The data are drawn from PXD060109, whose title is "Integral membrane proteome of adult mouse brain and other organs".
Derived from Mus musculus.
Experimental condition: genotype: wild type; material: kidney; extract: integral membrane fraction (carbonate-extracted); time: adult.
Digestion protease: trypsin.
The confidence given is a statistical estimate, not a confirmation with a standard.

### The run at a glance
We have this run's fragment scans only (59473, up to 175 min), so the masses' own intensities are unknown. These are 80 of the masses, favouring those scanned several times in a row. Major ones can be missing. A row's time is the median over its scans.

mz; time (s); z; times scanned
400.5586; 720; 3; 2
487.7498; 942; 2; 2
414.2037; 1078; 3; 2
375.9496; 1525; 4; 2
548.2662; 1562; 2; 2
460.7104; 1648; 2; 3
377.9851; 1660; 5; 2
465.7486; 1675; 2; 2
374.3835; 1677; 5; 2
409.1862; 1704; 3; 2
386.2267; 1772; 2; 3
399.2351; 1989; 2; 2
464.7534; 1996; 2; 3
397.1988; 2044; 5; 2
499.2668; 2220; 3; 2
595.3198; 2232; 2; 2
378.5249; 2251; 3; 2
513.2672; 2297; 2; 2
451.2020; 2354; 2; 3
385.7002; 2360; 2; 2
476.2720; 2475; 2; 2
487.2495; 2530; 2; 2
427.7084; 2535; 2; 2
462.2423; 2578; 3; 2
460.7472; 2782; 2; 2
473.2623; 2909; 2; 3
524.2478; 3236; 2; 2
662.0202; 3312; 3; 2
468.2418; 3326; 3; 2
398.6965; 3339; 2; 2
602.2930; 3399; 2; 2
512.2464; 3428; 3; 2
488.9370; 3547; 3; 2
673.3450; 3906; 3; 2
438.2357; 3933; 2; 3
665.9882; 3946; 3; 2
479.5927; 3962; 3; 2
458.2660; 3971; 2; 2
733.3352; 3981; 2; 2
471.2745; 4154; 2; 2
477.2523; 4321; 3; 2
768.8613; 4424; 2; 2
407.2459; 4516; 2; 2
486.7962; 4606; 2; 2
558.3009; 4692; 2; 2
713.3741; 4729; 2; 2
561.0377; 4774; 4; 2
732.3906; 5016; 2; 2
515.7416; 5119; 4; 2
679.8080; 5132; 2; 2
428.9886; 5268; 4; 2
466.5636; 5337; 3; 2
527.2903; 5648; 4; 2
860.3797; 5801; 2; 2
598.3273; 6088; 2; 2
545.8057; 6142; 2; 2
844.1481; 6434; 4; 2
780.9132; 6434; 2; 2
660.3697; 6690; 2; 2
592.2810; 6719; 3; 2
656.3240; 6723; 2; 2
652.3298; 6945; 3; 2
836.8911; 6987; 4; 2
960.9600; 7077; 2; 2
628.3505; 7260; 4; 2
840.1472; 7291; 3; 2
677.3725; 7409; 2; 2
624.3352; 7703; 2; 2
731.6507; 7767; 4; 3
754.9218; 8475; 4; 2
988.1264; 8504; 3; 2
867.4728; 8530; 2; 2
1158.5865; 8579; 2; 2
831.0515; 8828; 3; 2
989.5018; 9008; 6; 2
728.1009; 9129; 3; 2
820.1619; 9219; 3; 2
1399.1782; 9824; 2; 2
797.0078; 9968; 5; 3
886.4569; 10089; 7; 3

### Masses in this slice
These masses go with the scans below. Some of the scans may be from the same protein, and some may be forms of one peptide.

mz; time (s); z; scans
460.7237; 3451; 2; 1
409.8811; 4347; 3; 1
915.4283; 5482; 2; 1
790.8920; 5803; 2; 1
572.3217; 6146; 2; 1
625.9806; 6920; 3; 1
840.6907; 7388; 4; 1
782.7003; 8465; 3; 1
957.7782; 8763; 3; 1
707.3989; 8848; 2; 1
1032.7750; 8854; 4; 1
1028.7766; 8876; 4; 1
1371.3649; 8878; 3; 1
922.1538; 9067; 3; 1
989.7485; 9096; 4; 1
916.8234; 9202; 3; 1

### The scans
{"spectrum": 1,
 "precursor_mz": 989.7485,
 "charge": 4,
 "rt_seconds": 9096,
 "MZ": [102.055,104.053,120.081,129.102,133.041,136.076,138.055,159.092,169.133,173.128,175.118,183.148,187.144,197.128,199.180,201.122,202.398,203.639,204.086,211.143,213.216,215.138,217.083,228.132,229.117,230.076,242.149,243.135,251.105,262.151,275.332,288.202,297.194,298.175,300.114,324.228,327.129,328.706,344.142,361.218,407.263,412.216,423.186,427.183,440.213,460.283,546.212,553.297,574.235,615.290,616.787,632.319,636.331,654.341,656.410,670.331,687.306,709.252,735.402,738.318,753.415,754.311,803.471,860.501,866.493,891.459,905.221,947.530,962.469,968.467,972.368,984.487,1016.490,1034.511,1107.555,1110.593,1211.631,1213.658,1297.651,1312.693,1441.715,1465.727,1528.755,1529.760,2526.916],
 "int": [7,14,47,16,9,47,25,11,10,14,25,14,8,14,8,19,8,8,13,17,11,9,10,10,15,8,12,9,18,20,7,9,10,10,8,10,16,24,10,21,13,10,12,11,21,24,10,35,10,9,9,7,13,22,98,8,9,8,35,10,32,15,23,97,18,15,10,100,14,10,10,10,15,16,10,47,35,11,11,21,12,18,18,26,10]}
Fragment ions: 102.06 = immonium E; 104.05 = immonium M; 120.08 = immonium F; 136.08 = immonium Y; 169.13 = PV-CO internal; 173.13 = TV-CO internal; 175.12 = y1; 183.15 = PL-CO internal; 187.14 = LT-CO internal; 197.13 = PV internal; 201.12 = TV internal; 211.14 = PL internal; 215.14 = LT internal; 217.08 = SE internal; 229.12 = VE internal; 230.08 = b2; 262.15 = y2; 324.23 = PLL internal; 327.13 = b3; 328.71 = y6++; 344.14 = VED internal; 361.22 = y3; 412.22 = a4; 423.19 = b4-NH3; 440.21 = b4; 460.28 = y4; 553.30 = b5; 636.33 = b6-H2O; 654.34 = b6; 656.41 = y6; 735.40 = b7-H2O; 753.42 = b7; 803.47 = y7; 860.50 = y8; 866.49 = b8; 947.53 = y9; 984.49 = y18-NH3++; 1110.59 = y10; 1211.63 = y11; 1297.65 = b12; 1312.69 = y12; 1441.72 = y13; 1528.76 = y14; 1529.76 = b14
Possible sequences:
  NDPLLTVLTQDSMTVEDVETIISETTYSGFPVVVSR, confident
Source protein: H(+)/Cl(-) exchange transporter 5 (Clcn5, Q9WVD4)

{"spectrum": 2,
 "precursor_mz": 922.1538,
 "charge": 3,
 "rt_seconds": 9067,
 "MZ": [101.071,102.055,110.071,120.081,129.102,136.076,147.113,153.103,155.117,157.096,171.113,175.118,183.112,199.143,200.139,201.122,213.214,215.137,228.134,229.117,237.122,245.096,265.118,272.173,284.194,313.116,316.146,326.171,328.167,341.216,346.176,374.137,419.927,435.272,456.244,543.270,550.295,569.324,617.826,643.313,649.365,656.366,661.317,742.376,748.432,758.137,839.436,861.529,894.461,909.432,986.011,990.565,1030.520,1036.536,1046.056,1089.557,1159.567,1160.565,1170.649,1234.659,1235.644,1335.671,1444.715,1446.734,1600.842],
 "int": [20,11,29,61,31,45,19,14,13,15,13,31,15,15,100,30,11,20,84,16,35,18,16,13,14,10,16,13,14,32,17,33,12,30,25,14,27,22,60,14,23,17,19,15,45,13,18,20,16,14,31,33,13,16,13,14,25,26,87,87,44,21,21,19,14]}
Fragment ions: 102.06 = immonium E; 120.08 = immonium F; 175.12 = y1; 183.11 = LS-H2O internal; 199.14 = VV internal; 200.14 = a2; 201.12 = LS internal; 215.14 = LT internal; 228.13 = b2; 229.12 = LD internal; 245.10 = PM(+15.99) internal; 328.17 = PFT-H2O internal; 341.22 = b3; 346.18 = PFT internal; 374.14 = PM(+15.99)E internal; 435.27 = y3; 456.24 = b4; 550.30 = y4; 569.32 = b5; 617.83 = y10++; 649.37 = y5; 656.37 = b6; 661.32 = PFTVTD internal; 748.43 = y6; 861.53 = y7; 990.57 = y8; 1046.06 = y18-H2O++; 1089.56 = y19-H2O++; 1170.65 = y10-CH4SO; 1234.66 = y10
Possible sequences:
  NILDLSPFTVTDLTPM(+15.99)EIVVDIFR, confident
Source protein: H(+)/Cl(-) exchange transporter 5 (Clcn5, Q9WVD4)

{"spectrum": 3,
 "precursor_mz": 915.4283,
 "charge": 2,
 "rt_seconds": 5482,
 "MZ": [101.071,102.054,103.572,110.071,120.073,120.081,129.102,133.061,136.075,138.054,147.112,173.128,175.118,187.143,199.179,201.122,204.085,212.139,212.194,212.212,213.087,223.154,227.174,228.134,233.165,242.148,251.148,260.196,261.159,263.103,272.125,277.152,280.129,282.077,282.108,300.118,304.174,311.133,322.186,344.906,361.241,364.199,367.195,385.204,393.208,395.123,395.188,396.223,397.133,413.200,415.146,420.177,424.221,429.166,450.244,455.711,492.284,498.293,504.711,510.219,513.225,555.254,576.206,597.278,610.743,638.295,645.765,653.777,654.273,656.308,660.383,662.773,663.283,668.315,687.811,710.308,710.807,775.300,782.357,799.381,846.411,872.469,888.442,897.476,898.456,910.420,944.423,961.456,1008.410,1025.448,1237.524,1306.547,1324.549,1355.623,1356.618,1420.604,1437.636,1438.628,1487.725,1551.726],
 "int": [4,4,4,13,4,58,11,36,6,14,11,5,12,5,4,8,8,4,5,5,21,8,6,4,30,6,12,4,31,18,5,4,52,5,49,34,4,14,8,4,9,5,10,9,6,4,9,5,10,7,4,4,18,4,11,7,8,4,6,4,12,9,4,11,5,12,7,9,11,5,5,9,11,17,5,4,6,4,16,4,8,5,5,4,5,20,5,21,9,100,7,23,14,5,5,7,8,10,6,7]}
Fragment ions: 101.07 = immonium Q; 110.07 = immonium H; 120.08 = immonium F; 133.06 = y1; 173.13 = SI-CO internal; 199.18 = IL-CO internal; 201.12 = SI internal; 213.09 = DP internal; 223.15 = a2; 227.17 = IL internal; 233.17 = LF-CO internal; 251.15 = b2; 261.16 = LF internal; 263.10 = y2-NH3; 280.13 = y2; 282.11 = PDS-H2O internal; 300.12 = PDS internal; 304.17 = b3-H2O; 322.19 = b3; 393.21 = y3; 413.20 = PDSI internal; 415.15 = DPDS internal; 450.24 = b4; 455.71 = b8++; 504.71 = b9-NH3++; 513.23 = b9++; 597.28 = b5; 610.74 = b11-NH3++; 653.78 = b12-H2O++; 654.27 = b12-NH3++; 662.77 = b12++; 668.32 = b6; 710.31 = b13-H2O++; 710.81 = b13-NH3++; 782.36 = b7; 910.42 = b8; 1008.41 = b9-NH3; 1025.45 = b9; 1237.52 = b11; 1306.55 = b12-H2O; 1324.55 = b12; 1420.60 = b13-NH3; 1437.64 = b13; 1438.63 = b13 isotope
Possible sequences:
  HIAQM(+15.99)ANQDPDSILFN, confident
Source protein: H(+)/Cl(-) exchange transporter 5 (Clcn5, Q9WVD4)

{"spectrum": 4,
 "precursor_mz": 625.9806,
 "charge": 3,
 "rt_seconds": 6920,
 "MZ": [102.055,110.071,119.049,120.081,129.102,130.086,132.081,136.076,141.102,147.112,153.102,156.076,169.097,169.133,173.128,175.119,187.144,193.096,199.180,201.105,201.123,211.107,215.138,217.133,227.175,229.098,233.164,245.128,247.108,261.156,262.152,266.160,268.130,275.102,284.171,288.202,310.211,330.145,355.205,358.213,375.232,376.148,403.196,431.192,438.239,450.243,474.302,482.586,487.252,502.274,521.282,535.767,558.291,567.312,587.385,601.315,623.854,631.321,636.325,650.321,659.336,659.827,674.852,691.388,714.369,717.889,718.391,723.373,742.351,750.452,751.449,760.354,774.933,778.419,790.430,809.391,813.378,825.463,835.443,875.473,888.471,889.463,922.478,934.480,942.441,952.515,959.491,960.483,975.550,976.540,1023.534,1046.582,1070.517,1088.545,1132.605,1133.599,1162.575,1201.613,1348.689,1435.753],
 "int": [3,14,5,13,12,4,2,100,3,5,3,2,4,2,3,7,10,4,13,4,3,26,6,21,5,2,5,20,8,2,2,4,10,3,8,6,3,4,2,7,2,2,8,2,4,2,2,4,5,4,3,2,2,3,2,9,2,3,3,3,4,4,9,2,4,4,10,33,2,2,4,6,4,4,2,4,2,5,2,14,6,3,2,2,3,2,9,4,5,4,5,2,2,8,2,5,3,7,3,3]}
Fragment ions: 102.06 = immonium E; 110.07 = immonium H; 120.08 = immonium F; 129.10 = y1-H2O; 130.09 = y1-NH3; 136.08 = immonium Y; 147.11 = y1; 193.10 = b2-H2O; 211.11 = b2; 217.13 = PF-CO internal; 245.13 = PF internal; 266.16 = y2-H2O; 268.13 = b3; 284.17 = y2; 355.21 = y3; 358.21 = PFL internal; 403.20 = a4; 431.19 = b4; 487.25 = PFLE internal; 502.27 = y4; 535.77 = y9-H2O++; 558.29 = PFLEA internal; 601.32 = y10++; 631.32 = y5; 674.85 = y11++; 714.37 = y12-H2O++; 723.37 = y12++; 742.35 = y6-H2O; 760.35 = y6; 888.47 = y7; 959.49 = y8; 1070.52 = y9-H2O; 1088.55 = y9; 1201.61 = y10; 1348.69 = y11
Possible sequences:
  LN(-17.03)GYPFLEAKEEFAHK, leaning
Source protein: H(+)/Cl(-) exchange transporter 5 (Clcn5, Q9WVD4), if the peptide is right

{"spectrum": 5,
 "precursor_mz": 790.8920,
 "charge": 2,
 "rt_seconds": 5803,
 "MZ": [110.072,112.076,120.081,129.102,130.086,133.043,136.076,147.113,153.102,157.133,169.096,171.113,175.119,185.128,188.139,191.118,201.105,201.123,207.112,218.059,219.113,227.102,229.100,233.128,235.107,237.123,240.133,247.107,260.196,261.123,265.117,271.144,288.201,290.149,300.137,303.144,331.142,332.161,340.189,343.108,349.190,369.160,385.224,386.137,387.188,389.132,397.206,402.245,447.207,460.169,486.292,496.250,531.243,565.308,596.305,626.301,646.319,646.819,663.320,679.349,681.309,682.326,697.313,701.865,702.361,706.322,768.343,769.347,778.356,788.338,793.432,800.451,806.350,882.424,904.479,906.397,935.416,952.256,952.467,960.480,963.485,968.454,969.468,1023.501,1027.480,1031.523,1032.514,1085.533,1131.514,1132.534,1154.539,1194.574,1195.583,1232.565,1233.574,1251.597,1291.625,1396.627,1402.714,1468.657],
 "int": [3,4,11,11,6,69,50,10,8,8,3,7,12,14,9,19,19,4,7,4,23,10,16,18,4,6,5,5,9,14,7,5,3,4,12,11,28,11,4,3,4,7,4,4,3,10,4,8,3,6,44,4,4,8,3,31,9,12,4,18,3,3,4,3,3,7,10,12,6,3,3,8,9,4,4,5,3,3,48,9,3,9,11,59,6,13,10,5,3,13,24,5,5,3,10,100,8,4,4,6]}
Fragment ions: 120.08 = immonium F; 129.10 = y1-H2O; 130.09 = y1-NH3; 133.04 = immonium C(cam); 136.08 = immonium Y; 147.11 = y1; 191.12 = a2; 219.11 = b2; 260.20 = y2; 290.15 = b3; 332.16 = APY internal; 340.19 = IPE internal; 397.21 = GIPE internal; 486.29 = y4; 646.32 = y12++; 646.82 = y12++ isotope; 800.45 = y8; 960.48 = y9; 1031.52 = y10; 1194.57 = y11; 1195.58 = y11 isotope; 1291.63 = y12
Possible sequences:
  AFAPYAC(+57.02)GSGIPEIK, confident
Source protein: H(+)/Cl(-) exchange transporter 5 (Clcn5, Q9WVD4)

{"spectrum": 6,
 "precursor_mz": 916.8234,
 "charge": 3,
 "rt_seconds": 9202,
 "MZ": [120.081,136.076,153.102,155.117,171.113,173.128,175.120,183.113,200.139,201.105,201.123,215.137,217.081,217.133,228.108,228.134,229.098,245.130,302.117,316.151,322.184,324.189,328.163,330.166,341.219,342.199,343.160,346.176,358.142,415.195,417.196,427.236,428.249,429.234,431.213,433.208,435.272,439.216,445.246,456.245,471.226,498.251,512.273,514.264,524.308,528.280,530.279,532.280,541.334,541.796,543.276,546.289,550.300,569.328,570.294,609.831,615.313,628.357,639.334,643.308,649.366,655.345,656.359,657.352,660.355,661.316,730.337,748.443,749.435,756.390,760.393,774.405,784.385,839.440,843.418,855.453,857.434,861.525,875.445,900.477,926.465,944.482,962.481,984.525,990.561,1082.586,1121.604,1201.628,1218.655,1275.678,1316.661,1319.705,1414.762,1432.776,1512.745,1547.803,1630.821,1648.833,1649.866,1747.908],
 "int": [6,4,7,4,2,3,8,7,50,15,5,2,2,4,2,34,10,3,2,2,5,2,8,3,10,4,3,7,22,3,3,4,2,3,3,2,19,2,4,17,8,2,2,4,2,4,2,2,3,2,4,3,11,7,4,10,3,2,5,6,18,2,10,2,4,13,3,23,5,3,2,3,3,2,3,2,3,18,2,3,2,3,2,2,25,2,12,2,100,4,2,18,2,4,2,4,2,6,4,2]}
Relative to scan 2, this peptide measures about 15.99 Da lighter. The peaks in common include scan 2's b6, y1, y3, y4, y5, y6, y7 and y8. Moved by the same mass, divided by the ion's charge: scan 2's y10 to 1218.66, y10++ to 609.83.
Fragment ions: 120.08 = immonium F; 173.13 = LS-CO internal; 175.12 = y1; 183.11 = LS-H2O internal; 200.14 = a2; 201.11 = PM-CO internal; 201.12 = LS internal; 215.14 = LT internal; 217.08 = TD internal; 217.13 = PF-CO internal; 228.13 = b2; 229.10 = PM internal; 245.13 = PF internal; 316.15 = DLS internal; 322.18 = y2; 324.19 = b3-NH3; 328.16 = PFT-H2O internal; 330.17 = TDL internal; 341.22 = b3; 342.20 = ILD internal; 346.18 = PFT internal; 358.14 = PME internal; 417.20 = TVTD internal; 428.25 = a4; 429.23 = LDLS internal; 431.21 = TDLT internal; 433.21 = SPFT internal; 435.27 = y3; 439.22 = b4-NH3; 445.25 = LSPF internal; 456.25 = b4; 471.23 = PMEI internal; 532.28 = y4-H2O; 541.33 = a5; 546.29 = PFTVT internal; 550.30 = y4; 569.33 = b5; 570.29 = PMEIV internal; 609.83 = y10++; 639.33 = b6-NH3; 649.37 = y5; 656.36 = b6; 660.36 = y11++; 661.32 = PFTVTD internal; 748.44 = y6; 774.41 = y13++; 861.53 = y7; 900.48 = b8; 990.56 = y8; 1082.59 = b10-H2O; 1121.60 = y9; 1201.63 = b11; 1218.66 = y10; 1316.66 = b12; 1319.71 = y11; 1414.76 = y12-H2O; 1432.78 = y12; 1547.80 = y13; 1630.82 = y14-H2O; 1648.83 = y14; 1747.91 = y15
Possible sequences:
  NILDLSPFTVTDLTPMEIVVDIFR, confident
Source protein: H(+)/Cl(-) exchange transporter 5 (Clcn5, Q9WVD4)

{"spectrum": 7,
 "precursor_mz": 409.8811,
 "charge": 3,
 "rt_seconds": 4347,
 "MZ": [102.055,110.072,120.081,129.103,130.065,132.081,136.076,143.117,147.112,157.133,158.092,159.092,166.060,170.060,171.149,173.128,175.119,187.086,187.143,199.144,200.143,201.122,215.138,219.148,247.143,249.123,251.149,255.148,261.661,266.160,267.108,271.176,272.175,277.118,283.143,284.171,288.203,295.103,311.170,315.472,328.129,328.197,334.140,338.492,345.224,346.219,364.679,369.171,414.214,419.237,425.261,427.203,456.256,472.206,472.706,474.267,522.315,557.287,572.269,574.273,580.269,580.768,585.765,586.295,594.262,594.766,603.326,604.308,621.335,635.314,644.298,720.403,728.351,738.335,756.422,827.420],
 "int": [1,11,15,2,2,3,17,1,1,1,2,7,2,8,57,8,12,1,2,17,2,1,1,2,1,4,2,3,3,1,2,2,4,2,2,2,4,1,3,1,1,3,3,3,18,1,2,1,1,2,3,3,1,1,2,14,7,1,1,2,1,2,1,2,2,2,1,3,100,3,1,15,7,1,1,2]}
Fragment ions: 110.07 = immonium H; 129.10 = y1-H2O; 147.11 = y1; 159.09 = immonium W; 266.16 = y2-H2O; 272.18 = a2; 284.17 = y2; 364.68 = y6++; 414.21 = y7++; 557.29 = y4; 728.35 = y6; 827.42 = y7
Possible sequences:
  WITVGNC(+57.02)LHK, fairly confident
Source protein: Transmembrane protein 11, mitochondrial (Tmem11, Q8BK08)

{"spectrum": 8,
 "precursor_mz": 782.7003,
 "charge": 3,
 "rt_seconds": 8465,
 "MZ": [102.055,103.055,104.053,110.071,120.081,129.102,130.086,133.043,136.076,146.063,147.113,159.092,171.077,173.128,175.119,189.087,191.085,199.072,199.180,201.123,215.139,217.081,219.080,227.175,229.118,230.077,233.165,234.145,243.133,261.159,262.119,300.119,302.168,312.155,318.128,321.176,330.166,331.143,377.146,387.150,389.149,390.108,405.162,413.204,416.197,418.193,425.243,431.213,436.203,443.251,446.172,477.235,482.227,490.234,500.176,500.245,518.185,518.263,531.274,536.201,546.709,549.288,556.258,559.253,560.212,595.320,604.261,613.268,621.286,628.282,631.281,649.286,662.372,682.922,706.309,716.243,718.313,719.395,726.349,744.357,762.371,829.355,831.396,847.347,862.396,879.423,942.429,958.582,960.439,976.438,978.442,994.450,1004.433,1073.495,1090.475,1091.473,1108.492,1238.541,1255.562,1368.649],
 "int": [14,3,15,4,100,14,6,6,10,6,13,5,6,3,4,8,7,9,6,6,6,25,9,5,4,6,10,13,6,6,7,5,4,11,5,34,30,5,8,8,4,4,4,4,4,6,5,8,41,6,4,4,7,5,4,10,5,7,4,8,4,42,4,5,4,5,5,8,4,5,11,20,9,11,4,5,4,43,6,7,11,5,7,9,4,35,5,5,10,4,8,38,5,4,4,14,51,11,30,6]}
Fragment ions: 102.06 = immonium E; 104.05 = immonium M; 120.08 = immonium F; 129.10 = y1-H2O; 130.09 = y1-NH3; 133.04 = immonium C(cam); 147.11 = y1; 171.08 = ST-H2O internal; 173.13 = IS-CO internal; 189.09 = ST internal; 191.09 = a2; 199.07 = SE-H2O internal; 199.18 = LI-CO internal; 201.12 = IS internal; 215.14 = EL-CO internal; 217.08 = SE internal; 219.08 = b2; 227.18 = LI internal; 229.12 = LD internal; 230.08 = ND internal; 233.17 = LF-CO internal; 234.15 = y2; 243.13 = EL internal; 261.16 = LF internal; 262.12 = FN internal; 300.12 = TSE-H2O internal; 312.16 = SEL-H2O internal; 318.13 = TSE internal; 321.18 = y3; 330.17 = SEL internal; 331.14 = C(+57.02)GL internal; 377.15 = FND internal; 389.15 = b4-H2O; 390.11 = NDC(+57.02) internal; 405.16 = STSE internal; 418.19 = y4-H2O; 431.21 = y8-H2O++; 436.20 = y4; 443.25 = SELI internal; 446.17 = DC(+57.02)GL internal; 477.24 = SELF internal; 531.27 = y5-H2O; 536.20 = b5; 549.29 = y5; 628.28 = y11++; 631.28 = b6-H2O; 649.29 = b6; 662.37 = y6; 719.40 = y7; 744.36 = b7-H2O; 762.37 = b7; 831.40 = b8-H2O; 862.40 = y8-NH3; 879.42 = y8; 960.44 = b9-H2O; 976.44 = y9-H2O; 978.44 = b9; 994.45 = y9; 1090.48 = y10-H2O; 1091.47 = y10-NH3; 1108.49 = y10; 1238.54 = y11-NH3; 1255.56 = y11; 1368.65 = y12
Possible sequences:
  MSTSELISELFNDC(+57.02)GLLDSSK, confident
Source protein: H(+)/Cl(-) exchange transporter 5 (Clcn5, Q9WVD4)

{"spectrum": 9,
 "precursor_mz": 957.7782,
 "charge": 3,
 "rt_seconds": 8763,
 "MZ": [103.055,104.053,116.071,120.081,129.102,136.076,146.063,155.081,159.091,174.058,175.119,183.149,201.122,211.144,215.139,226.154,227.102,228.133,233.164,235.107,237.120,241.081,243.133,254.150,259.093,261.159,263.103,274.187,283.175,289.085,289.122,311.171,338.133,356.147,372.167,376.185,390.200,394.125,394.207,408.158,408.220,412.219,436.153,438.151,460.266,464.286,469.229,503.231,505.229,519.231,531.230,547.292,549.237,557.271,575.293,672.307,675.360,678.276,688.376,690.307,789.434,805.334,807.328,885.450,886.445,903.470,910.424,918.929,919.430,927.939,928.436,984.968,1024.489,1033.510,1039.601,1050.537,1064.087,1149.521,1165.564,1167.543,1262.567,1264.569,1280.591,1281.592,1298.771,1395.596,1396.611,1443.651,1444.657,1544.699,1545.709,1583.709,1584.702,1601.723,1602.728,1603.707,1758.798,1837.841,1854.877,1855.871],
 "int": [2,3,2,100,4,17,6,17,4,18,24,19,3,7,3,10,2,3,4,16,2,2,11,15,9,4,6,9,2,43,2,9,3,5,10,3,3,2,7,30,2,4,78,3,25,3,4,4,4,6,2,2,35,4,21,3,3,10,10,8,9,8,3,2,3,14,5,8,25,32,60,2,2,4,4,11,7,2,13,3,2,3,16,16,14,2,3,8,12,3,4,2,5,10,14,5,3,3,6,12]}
Fragment ions: 104.05 = immonium M; 120.08 = immonium F; 136.08 = immonium Y; 146.06 = a1; 155.08 = PG internal; 159.09 = immonium W; 174.06 = b1; 175.12 = y1; 183.15 = PI-CO internal; 211.14 = PI internal; 215.14 = TI internal; 227.10 = EP internal; 233.16 = FL-CO internal; 235.11 = DF-CO internal; 241.08 = EE-H2O internal; 243.13 = LE internal; 254.15 = PGV internal; 259.09 = EE internal; 261.16 = FL internal; 263.10 = DF internal; 274.19 = y2; 289.09 = b2; 311.17 = PGVG internal; 338.13 = EEP-H2O internal; 356.15 = EEP internal; 376.19 = DFL internal; 390.20 = FLE internal; 394.13 = YDD internal; 408.16 = a3; 412.22 = PGVGT internal; 436.15 = b3; 460.27 = y3; 464.29 = PIPGV internal; 469.23 = LEEP internal; 505.23 = DFLE internal; 531.23 = b4-H2O; 549.24 = b4; 575.29 = y4; 678.28 = b5; 688.38 = y5; 807.33 = b6; 885.45 = y7-H2O; 886.45 = y7-NH3; 903.47 = y7; 918.93 = y16-H2O++; 919.43 = y16-NH3++; 927.94 = y16++; 928.44 = y16++ isotope; 1024.49 = y18-NH3++; 1033.51 = y8-NH3; 1050.54 = y8; 1165.56 = y9; 1280.59 = y10; 1281.59 = y10 isotope; 1443.65 = y11; 1444.66 = y11 isotope; 1544.70 = y12; 1545.71 = y12 isotope; 1583.71 = y13-H2O; 1584.70 = y13-NH3; 1601.72 = y13; 1602.73 = y13 isotope; 1837.84 = y16-NH3; 1854.88 = y16; 1855.87 = y16 isotope
Possible sequences:
  (+42.01)-MDFLEEPIPGVGTYDDFNTIDWVR, confident
Source protein: H(+)/Cl(-) exchange transporter 5 (Clcn5, Q9WVD4)

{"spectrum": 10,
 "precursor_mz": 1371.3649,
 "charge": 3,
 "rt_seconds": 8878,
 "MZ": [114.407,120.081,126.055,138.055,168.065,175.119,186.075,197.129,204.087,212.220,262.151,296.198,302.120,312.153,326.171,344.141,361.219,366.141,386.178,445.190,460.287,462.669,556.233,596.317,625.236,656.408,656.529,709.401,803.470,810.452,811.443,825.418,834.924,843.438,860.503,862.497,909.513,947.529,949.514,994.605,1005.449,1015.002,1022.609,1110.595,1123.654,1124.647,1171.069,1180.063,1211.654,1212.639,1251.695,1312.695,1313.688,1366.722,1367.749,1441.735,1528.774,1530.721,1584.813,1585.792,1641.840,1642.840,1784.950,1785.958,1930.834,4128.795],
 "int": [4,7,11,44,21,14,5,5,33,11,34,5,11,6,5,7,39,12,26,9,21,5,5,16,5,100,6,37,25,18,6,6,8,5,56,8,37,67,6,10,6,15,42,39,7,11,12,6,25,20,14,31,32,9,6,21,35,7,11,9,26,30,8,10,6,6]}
Relative to scan 1, this peptide measures about 156.11 Da heavier. The peaks in common include scan 1's y7, y8, y9, y10, y11, y12, y13 and y14. Moved by the same mass: scan 1's b2 to 386.18 (b3 here), b4 to 596.32 (b5 here), b5 to 709.40 (b6 here), b6 to 810.45 (b7 here), b7 to 909.51 (b8 here).
Fragment ions: 120.08 = immonium F; 175.12 = y1; 197.13 = PV internal; 262.15 = y2; 296.20 = PVV internal; 326.17 = DPL internal; 361.22 = y3; 386.18 = b3; 445.19 = TVED internal; 460.29 = y4; 596.32 = b5; 656.41 = y6; 709.40 = b6; 803.47 = y7; 810.45 = b7; 834.92 = b15-NH3++; 843.44 = b15++; 860.50 = y8; 909.51 = b8; 947.53 = y9; 994.61 = a9; 1015.00 = b18++; 1022.61 = b9; 1110.60 = y10; 1123.65 = b10; 1171.07 = b21-NH3++; 1211.65 = y11; 1251.70 = b11; 1312.70 = y12; 1313.69 = y12 isotope; 1366.72 = b12; 1441.74 = y13; 1528.77 = y14; 1584.81 = b14; 1641.84 = y15; 1642.84 = y30-H2O++; 1784.95 = b16; 1785.96 = b16 isotope
Possible sequences:
  RNDPLLTVLTQDSMTVEDVETIISETTYSGFPVVVSR, confident
Source protein: H(+)/Cl(-) exchange transporter 5 (Clcn5, Q9WVD4)

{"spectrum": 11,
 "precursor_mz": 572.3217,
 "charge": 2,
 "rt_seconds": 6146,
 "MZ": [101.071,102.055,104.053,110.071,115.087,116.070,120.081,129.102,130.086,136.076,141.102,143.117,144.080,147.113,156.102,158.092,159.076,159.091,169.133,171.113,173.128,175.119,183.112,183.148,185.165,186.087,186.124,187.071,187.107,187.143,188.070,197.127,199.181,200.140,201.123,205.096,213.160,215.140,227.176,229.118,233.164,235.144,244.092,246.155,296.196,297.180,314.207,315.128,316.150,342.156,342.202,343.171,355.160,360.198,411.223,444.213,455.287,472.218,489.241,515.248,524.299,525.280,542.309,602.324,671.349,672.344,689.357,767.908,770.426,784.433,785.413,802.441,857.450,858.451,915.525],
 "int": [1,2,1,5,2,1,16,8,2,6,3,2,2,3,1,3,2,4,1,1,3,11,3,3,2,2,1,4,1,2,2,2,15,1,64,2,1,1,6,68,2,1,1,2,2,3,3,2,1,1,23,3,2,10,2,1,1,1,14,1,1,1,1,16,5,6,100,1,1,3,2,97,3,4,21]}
Fragment ions: 102.06 = immonium E; 158.09 = y1-NH3; 175.12 = y1; 186.09 = NA internal; 199.18 = LI-CO internal; 201.12 = a2; 227.18 = LI internal; 229.12 = b2; 244.09 = EN internal; 246.16 = y2; 314.21 = a3; 315.13 = ENA internal; 342.20 = b3; 343.17 = y3-NH3; 360.20 = y3; 455.29 = b4; 472.22 = y4-NH3; 489.24 = y4; 602.32 = y5; 671.35 = y6-H2O; 689.36 = y6; 785.41 = y7-NH3; 802.44 = y7; 915.53 = y8
Possible sequences:
  DLIISIENAR, confident
Source protein: H(+)/Cl(-) exchange transporter 5 (Clcn5, Q9WVD4)

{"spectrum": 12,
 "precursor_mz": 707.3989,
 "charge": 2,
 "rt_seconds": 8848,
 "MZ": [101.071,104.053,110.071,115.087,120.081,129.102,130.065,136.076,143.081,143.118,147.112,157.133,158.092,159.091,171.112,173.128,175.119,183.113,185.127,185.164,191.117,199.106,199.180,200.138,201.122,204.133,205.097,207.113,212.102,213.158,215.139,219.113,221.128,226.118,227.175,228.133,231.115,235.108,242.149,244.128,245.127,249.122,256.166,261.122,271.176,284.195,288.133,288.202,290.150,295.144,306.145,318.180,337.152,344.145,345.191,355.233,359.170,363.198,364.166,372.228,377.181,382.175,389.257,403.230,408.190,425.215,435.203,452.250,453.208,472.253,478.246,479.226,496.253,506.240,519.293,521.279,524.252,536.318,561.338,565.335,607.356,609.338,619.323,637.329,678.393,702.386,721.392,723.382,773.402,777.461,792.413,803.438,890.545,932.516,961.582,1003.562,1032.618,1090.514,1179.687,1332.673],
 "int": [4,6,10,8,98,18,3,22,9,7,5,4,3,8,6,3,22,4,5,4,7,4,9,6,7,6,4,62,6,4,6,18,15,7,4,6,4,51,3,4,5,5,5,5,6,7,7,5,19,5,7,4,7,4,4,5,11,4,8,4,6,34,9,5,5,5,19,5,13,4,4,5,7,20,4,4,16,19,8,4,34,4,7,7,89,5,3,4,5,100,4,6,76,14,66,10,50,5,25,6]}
Fragment ions: 115.09 = AA-CO internal; 120.08 = immonium F; 143.08 = AA internal; 143.12 = VA-CO internal; 157.13 = AL-CO internal; 158.09 = y1-NH3; 171.11 = VA internal; 175.12 = y1; 185.13 = AL internal; 185.16 = LV-CO internal; 191.12 = FA-CO internal; 207.11 = a2; 213.16 = LV internal; 215.14 = TL internal; 219.11 = FA internal; 221.13 = FT-CO internal; 235.11 = b2; 242.15 = VAA internal; 249.12 = FT internal; 256.17 = AAL internal; 271.18 = y2-NH3; 284.20 = ALV internal; 288.20 = y2; 290.15 = FAA internal; 295.14 = FF internal; 355.23 = AALV internal; 364.17 = b3-H2O; 372.23 = y3-NH3; 382.18 = b3; 425.22 = a4; 435.20 = b4-H2O; 453.21 = b4; 496.25 = a5; 506.24 = b5-H2O; 519.29 = y4-NH3; 524.25 = b5; 536.32 = y4; 607.36 = y5; 609.34 = a6; 619.32 = b6-H2O; 637.33 = b6; 678.39 = y6; 777.46 = y7; 890.55 = y8; 961.58 = y9; 1032.62 = y10; 1179.69 = y11
Possible sequences:
  SFFAALVAAFTLR, confident
Source protein: H(+)/Cl(-) exchange transporter 5 (Clcn5, Q9WVD4) (or a close relative)

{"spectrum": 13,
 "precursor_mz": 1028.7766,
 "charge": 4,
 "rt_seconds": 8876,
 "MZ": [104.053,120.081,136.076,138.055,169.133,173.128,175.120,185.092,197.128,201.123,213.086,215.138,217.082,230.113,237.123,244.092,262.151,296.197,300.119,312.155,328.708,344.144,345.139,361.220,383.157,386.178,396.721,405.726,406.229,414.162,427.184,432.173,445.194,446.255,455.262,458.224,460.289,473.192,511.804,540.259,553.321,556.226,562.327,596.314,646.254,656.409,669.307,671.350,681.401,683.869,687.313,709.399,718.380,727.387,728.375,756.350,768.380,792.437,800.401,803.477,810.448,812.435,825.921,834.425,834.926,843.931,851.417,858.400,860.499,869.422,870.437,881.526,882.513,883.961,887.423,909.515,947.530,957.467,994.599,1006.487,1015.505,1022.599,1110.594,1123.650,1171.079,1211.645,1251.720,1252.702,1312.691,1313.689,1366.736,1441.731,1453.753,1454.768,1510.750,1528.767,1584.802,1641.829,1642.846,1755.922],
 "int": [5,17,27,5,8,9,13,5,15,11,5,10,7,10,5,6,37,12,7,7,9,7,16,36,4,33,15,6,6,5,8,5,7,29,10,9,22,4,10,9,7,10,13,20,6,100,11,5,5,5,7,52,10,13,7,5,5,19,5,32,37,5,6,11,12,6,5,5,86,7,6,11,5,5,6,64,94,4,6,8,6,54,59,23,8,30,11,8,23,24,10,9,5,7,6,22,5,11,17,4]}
Same neutral mass as scan 10, in a different charge state and at about the same time. Recurring here: that scan's y7, y8, y9, y10, y11, y12, y13 and y14.
Fragment ions: 104.05 = immonium M; 120.08 = immonium F; 136.08 = immonium Y; 169.13 = PV-CO internal; 173.13 = TV-CO internal; 175.12 = y1; 185.09 = DP-CO internal; 197.13 = PV internal; 201.12 = TV internal; 213.09 = DP internal; 215.14 = LT internal; 217.08 = SE internal; 230.11 = TQ internal; 244.09 = QD internal; 262.15 = y2; 296.20 = PVV internal; 328.71 = y6++; 344.14 = VED internal; 345.14 = TQD internal; 361.22 = y3; 386.18 = b3; 396.72 = b7-H2O++; 405.73 = b7++; 406.23 = b7++ isotope; 432.17 = TQDS internal; 445.19 = TVED internal; 446.26 = b8-H2O++; 455.26 = b8++; 458.22 = LTQD internal; 460.29 = y4; 511.80 = b9++; 553.32 = b10-H2O++; 562.33 = b10++; 596.31 = b5; 656.41 = y6; 681.40 = a6; 683.87 = b12++; 709.40 = b6; 718.38 = b13-H2O++; 727.39 = b13++; 792.44 = b7-H2O; 803.48 = y7; 810.45 = b7; 834.43 = b15-H2O++; 834.93 = b15-H2O++ isotope; 860.50 = y8; 881.53 = a8; 883.96 = b16-H2O++; 909.52 = b8; 947.53 = y9; 994.60 = a9; 1006.49 = b18-NH3++; 1022.60 = b9; 1110.59 = y10; 1123.65 = b10; 1211.65 = y11; 1312.69 = y12; 1313.69 = y12 isotope; 1366.74 = b12; 1441.73 = y13; 1453.75 = b13; 1454.77 = b13 isotope; 1510.75 = y14-H2O; 1528.77 = y14; 1584.80 = b14
Possible sequences:
  RNDPLLTVLTQDSMTVEDVETIISETTYSGFPVVVSR, confident
Source protein: H(+)/Cl(-) exchange transporter 5 (Clcn5, Q9WVD4)

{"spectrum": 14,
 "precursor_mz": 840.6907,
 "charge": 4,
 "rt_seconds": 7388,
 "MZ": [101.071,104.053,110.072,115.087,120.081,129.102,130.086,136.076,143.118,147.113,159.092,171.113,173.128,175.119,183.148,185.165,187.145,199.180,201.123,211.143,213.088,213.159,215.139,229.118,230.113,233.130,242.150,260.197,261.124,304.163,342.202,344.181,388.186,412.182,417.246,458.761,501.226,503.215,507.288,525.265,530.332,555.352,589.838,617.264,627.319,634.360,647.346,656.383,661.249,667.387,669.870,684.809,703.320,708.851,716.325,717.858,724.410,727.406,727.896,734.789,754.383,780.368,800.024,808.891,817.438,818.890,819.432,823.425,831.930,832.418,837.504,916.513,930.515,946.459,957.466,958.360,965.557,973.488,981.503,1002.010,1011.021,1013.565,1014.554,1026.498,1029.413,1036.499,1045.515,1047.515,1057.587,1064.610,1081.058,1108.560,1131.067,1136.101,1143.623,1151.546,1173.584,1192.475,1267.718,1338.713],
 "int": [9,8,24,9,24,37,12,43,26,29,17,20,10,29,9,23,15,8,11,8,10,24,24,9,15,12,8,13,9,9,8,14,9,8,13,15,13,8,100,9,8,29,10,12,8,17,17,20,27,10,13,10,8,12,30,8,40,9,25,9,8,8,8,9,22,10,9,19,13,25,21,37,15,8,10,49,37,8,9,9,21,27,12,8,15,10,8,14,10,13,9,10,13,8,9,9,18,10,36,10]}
Fragment ions: 101.07 = immonium Q; 104.05 = immonium M; 110.07 = immonium H; 120.08 = immonium F; 129.10 = b2++; 130.09 = y1-NH3; 136.08 = immonium Y; 147.11 = y1; 260.20 = y2; 458.76 = y8++; 507.29 = y9++; 555.35 = y5; 916.51 = y8; 1002.01 = b18-H2O++; 1011.02 = b18++; 1013.57 = y9; 1108.56 = y19++; 1173.58 = b21++; 1338.71 = y12
Possible sequences:
  KKQDGVVSTSIIYFTEHSPPMPPYTPPTLK picked at isotope +1, fairly confident
Source protein: H(+)/Cl(-) exchange transporter 5 (Clcn5, Q9WVD4)

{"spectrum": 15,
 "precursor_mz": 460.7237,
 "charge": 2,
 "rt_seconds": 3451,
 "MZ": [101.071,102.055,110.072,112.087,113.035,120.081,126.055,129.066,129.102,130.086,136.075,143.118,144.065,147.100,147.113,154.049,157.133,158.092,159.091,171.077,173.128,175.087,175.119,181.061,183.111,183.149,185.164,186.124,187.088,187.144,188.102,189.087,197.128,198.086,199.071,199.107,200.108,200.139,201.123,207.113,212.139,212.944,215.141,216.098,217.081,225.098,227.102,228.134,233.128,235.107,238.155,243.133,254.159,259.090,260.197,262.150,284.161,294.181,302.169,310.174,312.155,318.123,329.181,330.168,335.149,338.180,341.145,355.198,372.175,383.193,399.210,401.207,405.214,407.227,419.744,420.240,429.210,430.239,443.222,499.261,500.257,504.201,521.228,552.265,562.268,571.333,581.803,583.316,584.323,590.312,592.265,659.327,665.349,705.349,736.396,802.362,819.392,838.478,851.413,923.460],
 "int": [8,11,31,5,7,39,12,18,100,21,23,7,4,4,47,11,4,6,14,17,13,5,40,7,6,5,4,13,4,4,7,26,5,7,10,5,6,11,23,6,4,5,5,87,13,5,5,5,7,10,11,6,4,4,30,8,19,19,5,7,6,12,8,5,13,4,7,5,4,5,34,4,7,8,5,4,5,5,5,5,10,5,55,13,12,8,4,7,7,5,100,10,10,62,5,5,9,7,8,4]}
Fragment ions: 112.09 = immonium R-NH3; 158.09 = y1-NH3; 159.09 = immonium W; 175.12 = y1; 188.10 = a2; 198.09 = b2-H2O; 199.07 = b2-NH3; 216.10 = b2; 312.16 = b3-NH3; 318.12 = y2-NH3; 329.18 = b3; 335.15 = y2; 383.19 = b4-NH3; 504.20 = y3-NH3; 521.23 = y3; 592.27 = y4; 705.35 = y5; 802.36 = y6-NH3; 819.39 = y6
Possible sequences:
  TNIAWC(+57.02)R, confident
Source protein: H(+)/Cl(-) exchange transporter 5 (Clcn5, Q9WVD4)

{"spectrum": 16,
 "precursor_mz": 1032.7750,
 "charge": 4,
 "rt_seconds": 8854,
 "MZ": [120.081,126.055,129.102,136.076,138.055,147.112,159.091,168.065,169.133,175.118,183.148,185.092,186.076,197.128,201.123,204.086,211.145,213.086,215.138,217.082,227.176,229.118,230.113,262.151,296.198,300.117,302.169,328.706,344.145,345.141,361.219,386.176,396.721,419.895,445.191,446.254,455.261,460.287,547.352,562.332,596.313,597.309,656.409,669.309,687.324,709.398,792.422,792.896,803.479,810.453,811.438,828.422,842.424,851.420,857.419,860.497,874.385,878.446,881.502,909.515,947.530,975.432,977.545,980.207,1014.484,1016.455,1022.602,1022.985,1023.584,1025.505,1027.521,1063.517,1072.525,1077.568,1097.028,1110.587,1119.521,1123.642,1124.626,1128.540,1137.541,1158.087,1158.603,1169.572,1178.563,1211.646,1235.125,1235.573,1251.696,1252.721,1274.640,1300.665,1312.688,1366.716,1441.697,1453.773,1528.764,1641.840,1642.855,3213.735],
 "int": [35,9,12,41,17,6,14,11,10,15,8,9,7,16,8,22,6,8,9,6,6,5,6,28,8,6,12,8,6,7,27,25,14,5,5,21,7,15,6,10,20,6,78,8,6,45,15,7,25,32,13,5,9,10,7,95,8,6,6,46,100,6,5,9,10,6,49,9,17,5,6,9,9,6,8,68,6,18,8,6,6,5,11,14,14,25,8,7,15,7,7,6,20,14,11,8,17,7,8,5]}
Relative to scan 13, the neutral mass is about 15.99 Da heavier. The peaks in common include scan 13's y6++, y7, y8, y9, y10, y11, y12 and y14.
Fragment ions: 120.08 = immonium F; 136.08 = immonium Y; 169.13 = PV-CO internal; 175.12 = y1; 183.15 = PL-CO internal; 185.09 = DP-CO internal; 197.13 = PV internal; 201.12 = TV internal; 211.15 = PL internal; 213.09 = DP internal; 215.14 = LT internal; 217.08 = SE internal; 227.18 = LL internal; 229.12 = VE internal; 230.11 = TQ internal; 262.15 = y2; 296.20 = PVV internal; 328.71 = y6++; 344.15 = VED internal; 345.14 = TQD internal; 361.22 = y3; 386.18 = b3; 396.72 = b7-H2O++; 445.19 = TVED internal; 446.25 = b8-H2O++; 455.26 = b8++; 460.29 = y4; 562.33 = b10++; 596.31 = b5; 597.31 = y11-H2O++; 656.41 = y6; 709.40 = b6; 792.42 = b7-H2O; 803.48 = y7; 810.45 = b7; 842.42 = b15-H2O++; 851.42 = b15++; 860.50 = y8; 909.52 = b8; 947.53 = y9; 1014.48 = b18-NH3++; 1022.60 = b9; 1022.99 = b18++; 1063.52 = b19-H2O++; 1072.53 = b19++; 1110.59 = y10; 1123.64 = b10; 1128.54 = b20-NH3++; 1178.56 = b21-H2O++; 1211.65 = y11; 1235.13 = b22-H2O++; 1251.70 = b11; 1300.67 = b23++; 1312.69 = y12; 1366.72 = b12; 1453.77 = b13; 1528.76 = y14; 1641.84 = y15; 1642.86 = y15 isotope
Possible sequences:
  RNDPLLTVLTQDSM(+15.99)TVEDVETIISETTYSGFPVVVSR, confident
Source protein: H(+)/Cl(-) exchange transporter 5 (Clcn5, Q9WVD4)

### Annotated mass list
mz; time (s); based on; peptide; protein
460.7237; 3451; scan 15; TNIAWC(+57.02)R; Clcn5
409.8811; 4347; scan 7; WITVGNC(+57.02)LHK; Tmem11
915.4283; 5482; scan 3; HIAQM(+15.99)ANQDPDSILFN; Clcn5
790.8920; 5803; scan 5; AFAPYAC(+57.02)GSGIPEIK; Clcn5
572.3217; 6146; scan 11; DLIISIENAR; Clcn5
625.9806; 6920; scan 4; LN(-17.03)GYPFLEAKEEFAHK (uncertain); Clcn5, if the peptide is right
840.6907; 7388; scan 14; KKQDGVVSTSIIYFTEHSPPMPPYTPPTLK picked at isotope +1; Clcn5
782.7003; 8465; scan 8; MSTSELISELFNDC(+57.02)GLLDSSK; Clcn5
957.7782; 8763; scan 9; (+42.01)-MDFLEEPIPGVGTYDDFNTIDWVR; Clcn5
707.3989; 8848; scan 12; SFFAALVAAFTLR; Clcn5 (or a close relative)
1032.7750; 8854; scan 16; RNDPLLTVLTQDSM(+15.99)TVEDVETIISETTYSGFPVVVSR; Clcn5
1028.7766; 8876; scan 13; RNDPLLTVLTQDSMTVEDVETIISETTYSGFPVVVSR; Clcn5
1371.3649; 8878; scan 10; RNDPLLTVLTQDSMTVEDVETIISETTYSGFPVVVSR; Clcn5
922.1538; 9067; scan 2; NILDLSPFTVTDLTPM(+15.99)EIVVDIFR; Clcn5
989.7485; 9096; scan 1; NDPLLTVLTQDSMTVEDVETIISETTYSGFPVVVSR; Clcn5
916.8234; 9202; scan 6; NILDLSPFTVTDLTPMEIVVDIFR; Clcn5

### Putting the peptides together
- Scans 1, 2, 3, 5, 6, 8, 9, 10, 11, 12, 13, 14, 15 and 16: 11 peptides of H(+)/Cl(-) exchange transporter 5 (Clcn5, Q9WVD4). These scans cover residues 71-94, 230-244, 351-363, 409-415, 449-469, 660-696, 709-748, 751-774 and 801-816 of its 816 residues. 1 of the peptides could also come from a close relative. Scan 4 may belong here too.